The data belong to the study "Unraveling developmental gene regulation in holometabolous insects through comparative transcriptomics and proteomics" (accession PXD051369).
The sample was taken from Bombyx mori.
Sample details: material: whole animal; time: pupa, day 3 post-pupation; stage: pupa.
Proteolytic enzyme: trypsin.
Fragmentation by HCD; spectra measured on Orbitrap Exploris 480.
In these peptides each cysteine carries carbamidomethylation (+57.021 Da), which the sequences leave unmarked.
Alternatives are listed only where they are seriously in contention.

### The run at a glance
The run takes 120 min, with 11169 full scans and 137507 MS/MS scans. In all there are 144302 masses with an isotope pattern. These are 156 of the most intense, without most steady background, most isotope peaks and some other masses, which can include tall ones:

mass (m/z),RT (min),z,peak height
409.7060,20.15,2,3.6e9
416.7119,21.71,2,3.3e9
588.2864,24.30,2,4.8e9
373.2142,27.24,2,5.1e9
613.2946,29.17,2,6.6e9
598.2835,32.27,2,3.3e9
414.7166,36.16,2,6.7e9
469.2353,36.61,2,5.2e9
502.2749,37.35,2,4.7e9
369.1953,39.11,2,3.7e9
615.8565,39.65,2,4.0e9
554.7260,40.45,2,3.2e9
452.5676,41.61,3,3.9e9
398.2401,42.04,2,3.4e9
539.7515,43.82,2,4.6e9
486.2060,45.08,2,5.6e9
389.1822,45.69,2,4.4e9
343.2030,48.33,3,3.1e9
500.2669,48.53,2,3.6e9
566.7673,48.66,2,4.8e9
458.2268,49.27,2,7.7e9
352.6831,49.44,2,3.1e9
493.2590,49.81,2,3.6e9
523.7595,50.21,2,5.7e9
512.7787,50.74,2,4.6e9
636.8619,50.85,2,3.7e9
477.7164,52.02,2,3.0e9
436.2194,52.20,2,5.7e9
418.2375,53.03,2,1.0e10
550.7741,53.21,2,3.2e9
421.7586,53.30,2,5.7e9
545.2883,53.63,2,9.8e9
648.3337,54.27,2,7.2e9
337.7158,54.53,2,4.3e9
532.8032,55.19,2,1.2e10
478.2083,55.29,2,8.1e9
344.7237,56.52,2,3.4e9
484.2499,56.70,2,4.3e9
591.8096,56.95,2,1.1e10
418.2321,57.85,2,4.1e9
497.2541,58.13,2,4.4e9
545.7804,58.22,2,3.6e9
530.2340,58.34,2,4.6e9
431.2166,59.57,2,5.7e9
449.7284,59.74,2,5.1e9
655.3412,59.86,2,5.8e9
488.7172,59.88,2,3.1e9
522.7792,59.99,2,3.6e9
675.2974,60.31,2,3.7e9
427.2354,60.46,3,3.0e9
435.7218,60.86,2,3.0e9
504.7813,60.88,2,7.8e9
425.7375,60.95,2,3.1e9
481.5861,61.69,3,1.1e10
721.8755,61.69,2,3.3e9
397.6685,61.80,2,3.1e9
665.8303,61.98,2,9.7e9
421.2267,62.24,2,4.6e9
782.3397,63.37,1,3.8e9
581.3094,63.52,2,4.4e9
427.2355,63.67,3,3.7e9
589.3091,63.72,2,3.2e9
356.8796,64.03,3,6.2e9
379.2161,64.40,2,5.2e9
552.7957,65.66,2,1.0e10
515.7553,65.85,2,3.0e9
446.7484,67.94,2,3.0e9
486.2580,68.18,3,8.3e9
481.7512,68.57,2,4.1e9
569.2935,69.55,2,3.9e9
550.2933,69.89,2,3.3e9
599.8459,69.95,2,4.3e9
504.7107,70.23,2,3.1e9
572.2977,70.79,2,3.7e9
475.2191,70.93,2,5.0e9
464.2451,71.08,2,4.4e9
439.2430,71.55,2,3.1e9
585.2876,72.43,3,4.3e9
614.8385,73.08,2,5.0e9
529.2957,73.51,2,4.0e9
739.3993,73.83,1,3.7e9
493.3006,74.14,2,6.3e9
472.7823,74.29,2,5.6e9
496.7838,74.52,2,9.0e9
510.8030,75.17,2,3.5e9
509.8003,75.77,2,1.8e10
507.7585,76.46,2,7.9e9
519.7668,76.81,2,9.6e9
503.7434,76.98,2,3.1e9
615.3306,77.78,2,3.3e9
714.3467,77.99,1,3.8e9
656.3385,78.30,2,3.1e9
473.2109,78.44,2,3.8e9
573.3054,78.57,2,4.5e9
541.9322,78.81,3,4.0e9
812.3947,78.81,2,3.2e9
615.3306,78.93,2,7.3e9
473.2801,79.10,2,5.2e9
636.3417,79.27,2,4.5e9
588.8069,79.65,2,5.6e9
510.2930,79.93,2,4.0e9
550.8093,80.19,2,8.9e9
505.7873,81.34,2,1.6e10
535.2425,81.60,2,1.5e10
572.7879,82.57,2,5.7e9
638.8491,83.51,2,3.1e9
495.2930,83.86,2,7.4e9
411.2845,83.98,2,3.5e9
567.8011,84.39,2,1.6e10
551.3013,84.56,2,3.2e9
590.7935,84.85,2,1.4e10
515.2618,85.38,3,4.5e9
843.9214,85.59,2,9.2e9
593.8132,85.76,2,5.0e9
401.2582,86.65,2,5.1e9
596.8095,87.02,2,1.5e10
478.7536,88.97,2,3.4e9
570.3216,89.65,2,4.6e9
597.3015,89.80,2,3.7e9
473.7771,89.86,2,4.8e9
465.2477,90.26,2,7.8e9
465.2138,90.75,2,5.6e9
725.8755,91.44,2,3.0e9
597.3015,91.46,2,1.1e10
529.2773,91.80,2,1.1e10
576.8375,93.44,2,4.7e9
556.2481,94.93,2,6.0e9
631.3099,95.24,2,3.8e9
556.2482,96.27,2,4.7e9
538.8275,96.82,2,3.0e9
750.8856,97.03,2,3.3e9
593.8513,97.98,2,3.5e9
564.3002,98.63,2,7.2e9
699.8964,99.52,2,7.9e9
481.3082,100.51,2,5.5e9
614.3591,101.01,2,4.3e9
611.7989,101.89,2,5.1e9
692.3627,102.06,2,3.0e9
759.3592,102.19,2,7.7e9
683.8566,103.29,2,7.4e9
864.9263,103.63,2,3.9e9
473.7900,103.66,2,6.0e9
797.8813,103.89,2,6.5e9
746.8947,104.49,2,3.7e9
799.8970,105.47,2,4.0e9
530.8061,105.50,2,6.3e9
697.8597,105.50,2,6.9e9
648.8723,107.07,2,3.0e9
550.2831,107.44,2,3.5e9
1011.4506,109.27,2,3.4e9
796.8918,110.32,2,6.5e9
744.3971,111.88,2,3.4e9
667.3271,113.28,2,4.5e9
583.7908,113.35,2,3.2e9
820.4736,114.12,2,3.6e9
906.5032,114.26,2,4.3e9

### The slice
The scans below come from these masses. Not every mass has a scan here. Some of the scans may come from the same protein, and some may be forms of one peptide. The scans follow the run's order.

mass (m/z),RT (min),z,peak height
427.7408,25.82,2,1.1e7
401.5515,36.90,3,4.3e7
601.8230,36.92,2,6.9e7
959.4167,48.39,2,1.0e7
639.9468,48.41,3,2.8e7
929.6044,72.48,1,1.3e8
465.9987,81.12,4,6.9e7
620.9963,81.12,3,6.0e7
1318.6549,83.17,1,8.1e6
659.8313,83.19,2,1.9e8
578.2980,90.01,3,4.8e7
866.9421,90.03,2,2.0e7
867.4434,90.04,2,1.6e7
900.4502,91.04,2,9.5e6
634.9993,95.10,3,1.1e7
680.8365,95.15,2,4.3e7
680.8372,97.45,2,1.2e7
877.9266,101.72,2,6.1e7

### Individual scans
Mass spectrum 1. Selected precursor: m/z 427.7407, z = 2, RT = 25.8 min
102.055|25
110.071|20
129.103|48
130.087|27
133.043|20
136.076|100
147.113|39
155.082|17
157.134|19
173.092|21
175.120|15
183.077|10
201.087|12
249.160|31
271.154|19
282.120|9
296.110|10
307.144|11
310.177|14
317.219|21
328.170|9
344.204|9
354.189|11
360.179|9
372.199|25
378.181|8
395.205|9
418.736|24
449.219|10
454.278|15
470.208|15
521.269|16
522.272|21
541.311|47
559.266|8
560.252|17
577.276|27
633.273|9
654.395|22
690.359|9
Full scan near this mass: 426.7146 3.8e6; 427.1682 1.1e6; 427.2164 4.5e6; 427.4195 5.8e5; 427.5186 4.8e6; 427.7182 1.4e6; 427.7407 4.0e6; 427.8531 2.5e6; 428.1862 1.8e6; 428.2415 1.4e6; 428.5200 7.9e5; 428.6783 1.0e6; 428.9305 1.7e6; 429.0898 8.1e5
Fragment assignments: y1+ +K at 147.113 | y3+ +GL at 317.219 | y4+ +H at 454.278 | y5+ +S at 541.311 | y6+ +I at 654.395 | b2+ +EA at 201.087 | y1-H2O+ at 129.103 | y1-NH3+ at 130.087 | b2-H2O+ at 183.077 | b6-H2O+ at 577.276 | b7-H2O+ at 690.359 | a1+ at 102.055 | a2+ at 173.092 | prec-H2O++ at 418.736 | internal SHG at 282.120 | internal ISHG at 395.205 | immonium H at 110.071
Proposed sequence: EAISHGLK [secure]

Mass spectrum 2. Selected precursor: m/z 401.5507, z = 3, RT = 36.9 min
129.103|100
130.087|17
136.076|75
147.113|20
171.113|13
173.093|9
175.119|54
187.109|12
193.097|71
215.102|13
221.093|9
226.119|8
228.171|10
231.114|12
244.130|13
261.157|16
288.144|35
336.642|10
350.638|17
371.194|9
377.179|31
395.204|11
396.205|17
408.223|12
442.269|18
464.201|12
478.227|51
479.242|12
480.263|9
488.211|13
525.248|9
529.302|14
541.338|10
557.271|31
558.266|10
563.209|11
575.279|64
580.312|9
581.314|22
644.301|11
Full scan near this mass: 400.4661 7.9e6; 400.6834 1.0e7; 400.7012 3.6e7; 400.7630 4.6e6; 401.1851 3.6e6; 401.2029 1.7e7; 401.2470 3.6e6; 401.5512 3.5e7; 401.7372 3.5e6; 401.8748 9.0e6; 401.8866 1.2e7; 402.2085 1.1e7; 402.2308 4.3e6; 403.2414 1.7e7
Fragment assignments: y1+ +R at 175.119 | y3+ +SD at 377.179 | y4+ +T at 478.227 | y5+ +P at 575.279 | y5++ at 288.144 | b2+ +VK at 228.171 | b4+ +VD at 442.269 | b5+ +V at 541.338 | y5-H2O+ at 557.271 | y6-H2O+ at 644.301 | y9-H2O++ at 479.242
Proposed sequence: VKVDVSPTSDR [secure]

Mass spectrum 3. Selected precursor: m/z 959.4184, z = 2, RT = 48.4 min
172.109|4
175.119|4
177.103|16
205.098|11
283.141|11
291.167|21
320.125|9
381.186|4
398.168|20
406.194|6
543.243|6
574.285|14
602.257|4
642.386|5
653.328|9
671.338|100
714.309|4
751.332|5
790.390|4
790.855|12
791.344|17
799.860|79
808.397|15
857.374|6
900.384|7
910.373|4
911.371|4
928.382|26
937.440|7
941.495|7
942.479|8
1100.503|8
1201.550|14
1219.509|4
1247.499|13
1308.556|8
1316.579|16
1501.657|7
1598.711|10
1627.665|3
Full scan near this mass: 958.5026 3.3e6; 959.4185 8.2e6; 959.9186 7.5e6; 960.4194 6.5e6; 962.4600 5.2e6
Fragment assignments: y3+ +GSK at 291.167 | y4+ +D at 406.194 | y6+ +PA at 574.285 | y7+ +P at 671.338 | y8+ +H at 808.397 | y9+ +E at 937.440 | y10+ +Y at 1100.503 | y11+ +T at 1201.550 | y12+ +D at 1316.579 | y14+ +GQ at 1501.657 | y14++ at 751.332 | y15+ +P at 1598.711 | y15++ at 799.860 | y16++ +D at 857.374 | b2+ +GF at 205.098 | b3+ +D at 320.125 | b6+ +PGQ at 602.257 | b11+ at 1247.499 | b15+ at 1627.665 | y7-H2O+ at 653.328 | y8-H2O+ at 790.390 | y13-NH3++ at 714.309 | y15-H2O++ at 790.855 | y15-NH3++ at 791.344 | a2+ at 177.103 | a11+ at 1219.509 | internal PGQ at 283.141 | internal DPGQ at 398.168
Proposed sequence: GFDPGQDTYEHPPADGSK [secure]

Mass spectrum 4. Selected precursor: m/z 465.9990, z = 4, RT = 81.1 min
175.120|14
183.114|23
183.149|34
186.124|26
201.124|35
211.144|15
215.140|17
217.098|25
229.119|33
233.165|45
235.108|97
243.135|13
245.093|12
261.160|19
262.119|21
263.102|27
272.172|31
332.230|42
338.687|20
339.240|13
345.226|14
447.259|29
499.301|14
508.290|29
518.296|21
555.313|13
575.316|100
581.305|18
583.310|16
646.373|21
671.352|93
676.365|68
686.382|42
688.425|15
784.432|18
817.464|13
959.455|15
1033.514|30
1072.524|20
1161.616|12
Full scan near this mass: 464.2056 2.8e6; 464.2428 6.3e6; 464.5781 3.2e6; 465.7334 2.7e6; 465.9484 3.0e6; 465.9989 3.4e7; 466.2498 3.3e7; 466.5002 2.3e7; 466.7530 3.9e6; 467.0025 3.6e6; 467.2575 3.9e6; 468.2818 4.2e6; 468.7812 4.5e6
Fragment assignments: y3+ +GKK at 332.230 | y4+ +D at 447.259 | y5+ +A at 518.296 | y6+ +G at 575.316 | y7+ +T at 676.365 | y7++ at 338.687 | y10+ +DEL at 1033.514 | y11+ +K at 1161.616 | y11++ at 581.305 | y13++ +PL at 686.382 | b2+ +LD at 229.119 | a2+ at 201.124 | internal PL-CO at 183.149 | internal GK at 186.124 | internal PL at 211.144 | internal LT at 215.140 | internal DF-CO at 235.108 | internal EL at 243.135 | internal FN at 262.119 | internal DF at 263.102 | internal PLK at 339.240 | internal PLKDE at 583.310
Proposed sequence: LDFNPLKDELTGADGKK [secure]

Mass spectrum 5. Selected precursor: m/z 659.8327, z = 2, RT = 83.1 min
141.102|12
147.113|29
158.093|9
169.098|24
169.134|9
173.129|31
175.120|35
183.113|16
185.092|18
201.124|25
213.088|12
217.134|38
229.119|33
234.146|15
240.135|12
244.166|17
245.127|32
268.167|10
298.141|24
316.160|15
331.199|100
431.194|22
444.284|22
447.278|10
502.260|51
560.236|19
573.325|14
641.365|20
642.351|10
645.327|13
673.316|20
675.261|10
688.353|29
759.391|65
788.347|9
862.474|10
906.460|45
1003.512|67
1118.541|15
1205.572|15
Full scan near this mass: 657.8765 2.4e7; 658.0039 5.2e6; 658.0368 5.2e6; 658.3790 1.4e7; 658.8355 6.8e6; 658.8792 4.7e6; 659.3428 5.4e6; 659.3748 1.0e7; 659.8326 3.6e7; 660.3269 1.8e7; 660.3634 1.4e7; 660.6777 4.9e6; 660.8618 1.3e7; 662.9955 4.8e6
Fragment assignments: y1+ +K at 147.113 | y2+ +S at 234.146 | y3+ +P at 331.199 | y4+ +L at 444.284 | y5+ +E at 573.325 | y6+ +D at 688.353 | y7+ +A at 759.391 | y8+ +F at 906.460 | y9+ +P at 1003.512 | y9++ at 502.260 | y10+ +D at 1118.541 | y11+ +S at 1205.572 | b2+ +LS at 201.124 | b2-H2O+ at 183.113 | b3-H2O+ at 298.141 | a2+ at 173.129 | internal PS at 185.092 | internal DP at 213.088 | internal PF-CO at 217.134 | internal PF at 245.127 | internal DPFA at 431.194 | internal PFADE at 560.236
Proposed sequence: LSDPFADELPSK [secure]

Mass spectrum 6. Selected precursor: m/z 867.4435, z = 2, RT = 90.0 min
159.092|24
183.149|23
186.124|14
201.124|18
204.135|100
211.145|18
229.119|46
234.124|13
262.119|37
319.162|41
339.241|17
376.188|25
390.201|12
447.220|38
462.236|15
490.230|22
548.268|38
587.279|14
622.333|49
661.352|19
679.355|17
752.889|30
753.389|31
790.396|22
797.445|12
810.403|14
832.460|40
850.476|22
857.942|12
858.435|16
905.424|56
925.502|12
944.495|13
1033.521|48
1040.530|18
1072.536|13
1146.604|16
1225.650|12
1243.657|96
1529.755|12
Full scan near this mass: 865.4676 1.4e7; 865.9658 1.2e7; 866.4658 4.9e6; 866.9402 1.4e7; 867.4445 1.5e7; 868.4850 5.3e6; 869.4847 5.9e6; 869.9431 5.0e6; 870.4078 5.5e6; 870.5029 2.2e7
Fragment assignments: y2+ +GK at 204.135 | y3+ +D at 319.162 | y4+ +A at 390.201 | y5+ +G at 447.220 | y6+ +T at 548.268 | y7+ +L at 661.352 | y8+ +E at 790.396 | y9+ +D at 905.424 | y10+ +K at 1033.521 | y11+ +L at 1146.604 | y12+ +P at 1243.657 | y12++ at 622.333 | y13++ +N at 679.355 | y14++ +F at 752.889 | y15++ +D at 810.403 | b2+ +LD at 229.119 | b3+ +F at 376.188 | b4+ +N at 490.230 | b5+ +P at 587.279 | b9+ at 1072.536 | b14+ at 1529.755 | y2-H2O+ at 186.124 | y12-H2O+ at 1225.650 | a2+ at 201.124 | a4+ at 462.236 | prec-H2O++ at 857.942 | prec-NH3++ at 858.435 | internal PL-CO at 183.149 | internal PL at 211.145 | internal FN-CO at 234.124 | internal FN at 262.119 | internal PLK at 339.241 | y14++ isotope at 753.389
Proposed sequence: LDFNPLKDELTGADGK at M+1 [secure]

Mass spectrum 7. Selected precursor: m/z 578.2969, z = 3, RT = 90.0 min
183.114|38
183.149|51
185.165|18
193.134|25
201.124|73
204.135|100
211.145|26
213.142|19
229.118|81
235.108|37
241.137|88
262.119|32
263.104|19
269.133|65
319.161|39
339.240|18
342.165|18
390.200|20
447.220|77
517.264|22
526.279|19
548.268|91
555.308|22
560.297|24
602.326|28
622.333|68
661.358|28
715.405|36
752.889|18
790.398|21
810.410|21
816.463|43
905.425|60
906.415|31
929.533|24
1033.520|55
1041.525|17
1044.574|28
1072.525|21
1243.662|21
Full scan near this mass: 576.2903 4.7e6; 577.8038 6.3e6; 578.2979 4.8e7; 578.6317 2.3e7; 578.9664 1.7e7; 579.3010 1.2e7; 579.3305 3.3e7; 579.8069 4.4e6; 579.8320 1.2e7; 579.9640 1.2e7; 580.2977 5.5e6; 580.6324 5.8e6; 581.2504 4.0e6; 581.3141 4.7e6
Compared with scan 4, the neutral mass is about 128.10 Da lighter. Shared peaks include scan 4's b2+. Shifted by that mass: scan 4's y3+ to 204.135 (y2+ here), y4+ to 319.161 (y3+ here), y5+ to 390.200 (y4+ here), y6+ to 447.220 (y5+ here), y7+ to 548.268 (y6+ here).
Fragment assignments: y2+ +GK at 204.135 | y3+ +D at 319.161 | y4+ +A at 390.200 | y5+ +G at 447.220 | y6+ +T at 548.268 | y7+ +L at 661.358 | y8+ +E at 790.398 | y9+ +D at 905.425 | y10+ +K at 1033.520 | y10++ at 517.264 | y12+ +PL at 1243.662 | y12++ at 622.333 | y14++ +FN at 752.889 | y15++ +D at 810.410 | b2+ +LD at 229.118 | b9+ at 1072.525 | a2+ at 201.124 | internal PL-CO at 183.149 | internal PL at 211.145 | internal DF-CO at 235.108 | internal FN at 262.119 | internal DF at 263.104 | internal PLK at 339.240
Proposed sequence: LDFNPLKDELTGADGK [secure]

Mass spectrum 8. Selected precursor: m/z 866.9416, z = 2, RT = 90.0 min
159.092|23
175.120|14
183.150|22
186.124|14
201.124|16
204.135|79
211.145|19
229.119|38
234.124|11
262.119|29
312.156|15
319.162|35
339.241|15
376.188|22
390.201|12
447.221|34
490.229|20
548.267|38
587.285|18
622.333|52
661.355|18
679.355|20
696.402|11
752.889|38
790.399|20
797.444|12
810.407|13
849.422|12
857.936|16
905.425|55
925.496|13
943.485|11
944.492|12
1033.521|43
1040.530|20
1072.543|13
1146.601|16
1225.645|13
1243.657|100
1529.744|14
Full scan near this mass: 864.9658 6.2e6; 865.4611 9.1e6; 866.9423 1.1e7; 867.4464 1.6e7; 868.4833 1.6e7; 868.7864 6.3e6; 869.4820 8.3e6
The same neutral mass as scan 7, in a different charge state and at about the same time. Recurring here: scan 7's y7+, y8+, y9+, y10+, y12+, y12++, y14++ and y15++.
Fragment assignments: y2+ +GK at 204.135 | y3+ +D at 319.162 | y4+ +A at 390.201 | y5+ +G at 447.221 | y6+ +T at 548.267 | y7+ +L at 661.355 | y8+ +E at 790.399 | y9+ +D at 905.425 | y10+ +K at 1033.521 | y11+ +L at 1146.601 | y12+ +P at 1243.657 | y12++ at 622.333 | y13++ +N at 679.355 | y14++ +F at 752.889 | y15++ +D at 810.407 | b2+ +LD at 229.119 | b3+ +F at 376.188 | b4+ +N at 490.229 | b5+ +P at 587.285 | b8+ +LKD at 943.485 | b9+ +E at 1072.543 | b14+ at 1529.744 | y2-H2O+ at 186.124 | y12-H2O+ at 1225.645 | a2+ at 201.124 | prec-H2O++ at 857.936 | internal PL-CO at 183.150 | internal PL at 211.145 | internal FN-CO at 234.124 | internal FN at 262.119 | internal PLK at 339.241 | b8+ isotope at 944.492
Proposed sequence: LDFNPLKDELTGADGK [secure]

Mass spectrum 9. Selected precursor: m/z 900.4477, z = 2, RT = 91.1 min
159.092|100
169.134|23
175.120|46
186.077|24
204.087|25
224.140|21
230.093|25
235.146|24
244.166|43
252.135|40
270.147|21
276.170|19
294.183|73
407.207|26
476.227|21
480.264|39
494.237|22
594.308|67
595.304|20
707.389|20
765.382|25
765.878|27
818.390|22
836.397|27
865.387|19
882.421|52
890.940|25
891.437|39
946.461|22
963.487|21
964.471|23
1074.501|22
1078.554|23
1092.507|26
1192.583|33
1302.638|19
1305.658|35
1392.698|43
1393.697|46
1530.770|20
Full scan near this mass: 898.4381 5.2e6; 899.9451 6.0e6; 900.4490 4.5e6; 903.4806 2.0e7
Fragment assignments: y2+ +FK at 294.183 | y3+ +W at 480.264 | y4+ +N at 594.308 | y5+ +I at 707.389 | y8+ +DQQ at 1078.554 | y9+ +N at 1192.583 | y10+ +L at 1305.658 | y11+ +S at 1392.698 | y12++ +H at 765.382 | y2-H2O+ at 276.170 | b11-H2O+ at 1302.638 | b13-H2O++ at 818.390 | prec-H2O++ at 891.437 | immonium W at 159.092 | y12++ isotope at 765.878 | y11+ isotope at 1393.697
Proposed sequence: (carb)-LNHSLNDQQINWFK [favoured]

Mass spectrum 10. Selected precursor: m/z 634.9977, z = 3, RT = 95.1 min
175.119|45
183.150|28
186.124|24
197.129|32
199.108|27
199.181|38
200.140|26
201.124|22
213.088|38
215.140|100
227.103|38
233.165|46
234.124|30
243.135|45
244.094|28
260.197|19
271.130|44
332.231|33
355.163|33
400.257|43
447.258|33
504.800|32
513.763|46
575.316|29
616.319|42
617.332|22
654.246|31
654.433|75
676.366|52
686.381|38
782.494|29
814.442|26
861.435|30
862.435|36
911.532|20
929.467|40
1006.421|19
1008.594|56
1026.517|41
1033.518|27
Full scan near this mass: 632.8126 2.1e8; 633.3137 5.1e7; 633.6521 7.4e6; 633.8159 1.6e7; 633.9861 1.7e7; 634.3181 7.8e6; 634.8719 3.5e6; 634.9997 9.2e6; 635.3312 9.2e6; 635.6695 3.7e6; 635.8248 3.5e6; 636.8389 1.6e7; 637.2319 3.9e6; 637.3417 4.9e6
Fragment assignments: y3+ +GKK at 332.231 | y4+ +D at 447.258 | y6+ +GA at 575.316 | y7+ +T at 676.366 | y10+ +DEL at 1033.518 | y13++ +PLK at 686.381 | b2+ +(ac)-LD at 271.130 | a2+ at 243.135 | internal GAD at 244.094
Proposed sequence: (ac)-LDFNPLKDELTGADGKK [outside chance]

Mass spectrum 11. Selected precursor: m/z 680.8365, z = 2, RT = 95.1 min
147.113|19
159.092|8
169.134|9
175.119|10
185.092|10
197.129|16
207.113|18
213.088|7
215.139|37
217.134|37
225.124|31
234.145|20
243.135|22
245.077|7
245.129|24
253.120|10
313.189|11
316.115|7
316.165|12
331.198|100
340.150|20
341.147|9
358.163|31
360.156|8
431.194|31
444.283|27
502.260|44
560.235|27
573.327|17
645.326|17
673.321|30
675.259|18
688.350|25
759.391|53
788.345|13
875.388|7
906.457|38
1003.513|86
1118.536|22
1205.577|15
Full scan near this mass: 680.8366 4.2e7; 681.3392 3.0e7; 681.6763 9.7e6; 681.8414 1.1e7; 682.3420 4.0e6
Relative to scan 5, this peptide measures about 42.01 Da heavier. Recurring here: scan 5's y5+, y6+, y7+, y8+, y9+, y9++, y10+ and y11+. Moved by the same mass: scan 5's b2+ to 243.135.
Fragment assignments: y1+ +K at 147.113 | y2+ +S at 234.145 | y3+ +P at 331.198 | y4+ +L at 444.283 | y5+ +E at 573.327 | y6+ +D at 688.350 | y7+ +A at 759.391 | y8+ +F at 906.457 | y9+ +P at 1003.513 | y9++ at 502.260 | y10+ +D at 1118.536 | y11+ +S at 1205.577 | b2+ +(ac)-LS at 243.135 | b3+ +D at 358.163 | b6+ +PFA at 673.321 | b7+ +D at 788.345 | y3-H2O+ at 313.189 | b2-H2O+ at 225.124 | b3-H2O+ at 340.150 | a2+ at 215.139 | a6+ at 645.326 | internal PS at 185.092 | internal DP at 213.088 | internal PF-CO at 217.134 | internal DE at 245.077 | internal PF at 245.129 | internal ADE at 316.115 | internal PFA at 316.165 | internal DPF at 360.156 | internal DPFA at 431.194 | internal PFADE at 560.235
Proposed sequence: (ac)-LSDPFADELPSK [probable]

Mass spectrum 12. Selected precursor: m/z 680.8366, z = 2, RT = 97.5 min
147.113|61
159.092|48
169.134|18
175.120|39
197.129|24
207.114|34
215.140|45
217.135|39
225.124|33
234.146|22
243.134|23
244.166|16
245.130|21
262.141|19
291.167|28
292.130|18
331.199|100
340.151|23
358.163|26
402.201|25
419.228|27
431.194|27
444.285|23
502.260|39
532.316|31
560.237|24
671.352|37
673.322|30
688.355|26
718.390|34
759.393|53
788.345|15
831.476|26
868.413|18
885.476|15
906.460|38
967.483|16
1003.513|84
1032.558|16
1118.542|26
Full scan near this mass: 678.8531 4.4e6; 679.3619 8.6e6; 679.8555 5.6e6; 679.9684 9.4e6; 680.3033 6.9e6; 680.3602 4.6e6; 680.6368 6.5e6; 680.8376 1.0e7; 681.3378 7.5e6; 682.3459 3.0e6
Same precursor as scan 11, but 2 min later. Recurring here: scan 11's y3+, y4+, y6+, y7+, y8+, y9+, y9++ and y10+.
Fragment assignments: y1+ +K at 147.113 | y2+ +S at 234.146 | y3+ +P at 331.199 | y4+ +L at 444.285 | y6+ +DE at 688.355 | y7+ +A at 759.393 | y8+ +F at 906.460 | y9+ +P at 1003.513 | y9++ at 502.260 | y10+ +D at 1118.542 | b2+ +(ac)-LS at 243.134 | b3+ +D at 358.163 | b6+ +PFA at 673.322 | b7+ +D at 788.345 | b2-H2O+ at 225.124 | b3-H2O+ at 340.151 | a2+ at 215.140 | internal PF-CO at 217.135 | internal PF at 245.130 | internal DPFA at 431.194 | internal PFADE at 560.237
Proposed sequence: (ac)-LSDPFADELPSK [probable]

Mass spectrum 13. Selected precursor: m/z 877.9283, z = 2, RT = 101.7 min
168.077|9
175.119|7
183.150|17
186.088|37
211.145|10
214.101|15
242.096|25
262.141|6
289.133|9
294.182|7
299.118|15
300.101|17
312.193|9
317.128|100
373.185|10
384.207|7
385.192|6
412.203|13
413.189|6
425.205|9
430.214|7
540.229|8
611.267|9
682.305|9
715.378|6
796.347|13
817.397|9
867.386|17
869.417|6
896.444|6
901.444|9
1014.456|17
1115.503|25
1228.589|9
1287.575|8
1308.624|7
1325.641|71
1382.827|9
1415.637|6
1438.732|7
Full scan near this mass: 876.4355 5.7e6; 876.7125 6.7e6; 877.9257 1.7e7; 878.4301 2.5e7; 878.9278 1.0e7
Fragment assignments: y2+ +DK at 262.141 | y3+ +Y at 425.205 | y4+ +D at 540.229 | y5+ +A at 611.267 | y6+ +A at 682.305 | y7+ +N at 796.347 | y8+ +A at 867.386 | y9+ +F at 1014.456 | y10+ +T at 1115.503 | y11+ +L at 1228.589 | y12+ +P at 1325.641 | y13+ +L at 1438.732 | b2+ +QG at 186.088 | b3+ +M at 317.128 | b4+ +L at 430.214 | y12-NH3+ at 1308.624 | b2-H2O+ at 168.077 | b3-H2O+ at 299.118 | b3-NH3+ at 300.101 | b4-H2O+ at 412.203 | b4-NH3+ at 413.189 | a3+ at 289.133 | prec-NH3++ at 869.417 | internal LP-CO at 183.150 | internal LP at 211.145 | internal PLT-H2O at 294.182 | internal PLT at 312.193
Proposed sequence: QGMLPLTFANAADYDK [secure]

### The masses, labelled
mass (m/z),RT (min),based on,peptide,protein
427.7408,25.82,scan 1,EAISHGLK,"Aconitate hydratase, mitochondrial (A0A8R1WL36)"
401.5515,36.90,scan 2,VKVDVSPTSDR,"Aconitate hydratase, mitochondrial (A0A8R1WL36)"
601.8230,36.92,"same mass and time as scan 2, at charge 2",VKVDVSPTSDR,"Aconitate hydratase, mitochondrial (A0A8R1WL36)"
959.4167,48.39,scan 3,GFDPGQDTYEHPPADGSK,"Aconitate hydratase, mitochondrial (A0A8R1WL36)"
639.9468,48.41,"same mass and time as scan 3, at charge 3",GFDPGQDTYEHPPADGSK,"Aconitate hydratase, mitochondrial (A0A8R1WL36)"
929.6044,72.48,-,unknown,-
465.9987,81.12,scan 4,LDFNPLKDELTGADGKK,"Aconitate hydratase, mitochondrial (A0A8R1WL36)"
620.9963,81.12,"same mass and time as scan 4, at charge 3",LDFNPLKDELTGADGKK,"Aconitate hydratase, mitochondrial (A0A8R1WL36)"
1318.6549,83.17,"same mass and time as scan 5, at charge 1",LSDPFADELPSK,"Aconitate hydratase, mitochondrial (A0A8R1WL36)"
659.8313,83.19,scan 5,LSDPFADELPSK,"Aconitate hydratase, mitochondrial (A0A8R1WL36)"
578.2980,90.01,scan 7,LDFNPLKDELTGADGK,"Aconitate hydratase, mitochondrial (A0A8R1WL36)"
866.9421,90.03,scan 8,LDFNPLKDELTGADGK,"Aconitate hydratase, mitochondrial (A0A8R1WL36)"
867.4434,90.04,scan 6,LDFNPLKDELTGADGK at M+1,"Aconitate hydratase, mitochondrial (A0A8R1WL36)"
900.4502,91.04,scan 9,(carb)-LNHSLNDQQINWFK (uncertain),"Aconitate hydratase, mitochondrial (A0A8R1WL36), if the peptide is right"
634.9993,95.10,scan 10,(ac)-LDFNPLKDELTGADGKK (only a guess),"Aconitate hydratase, mitochondrial (A0A8R1WL36), if the peptide is right"
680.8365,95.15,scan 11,(ac)-LSDPFADELPSK,"Aconitate hydratase, mitochondrial (A0A8R1WL36)"
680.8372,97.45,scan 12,(ac)-LSDPFADELPSK,"Aconitate hydratase, mitochondrial (A0A8R1WL36)"
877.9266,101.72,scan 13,QGMLPLTFANAADYDK,"Aconitate hydratase, mitochondrial (A0A8R1WL36)"

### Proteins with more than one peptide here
- Scans 1, 2, 3, 4, 5, 6, 7, 8, 11, 12 and 13: 7 peptides of Aconitate hydratase, mitochondrial (A0A8R1WL36). These scans cover residues 408-415, 511-527, 530-570 and 708-723 of its 788 residues. Scans 9 and 10 may belong here too.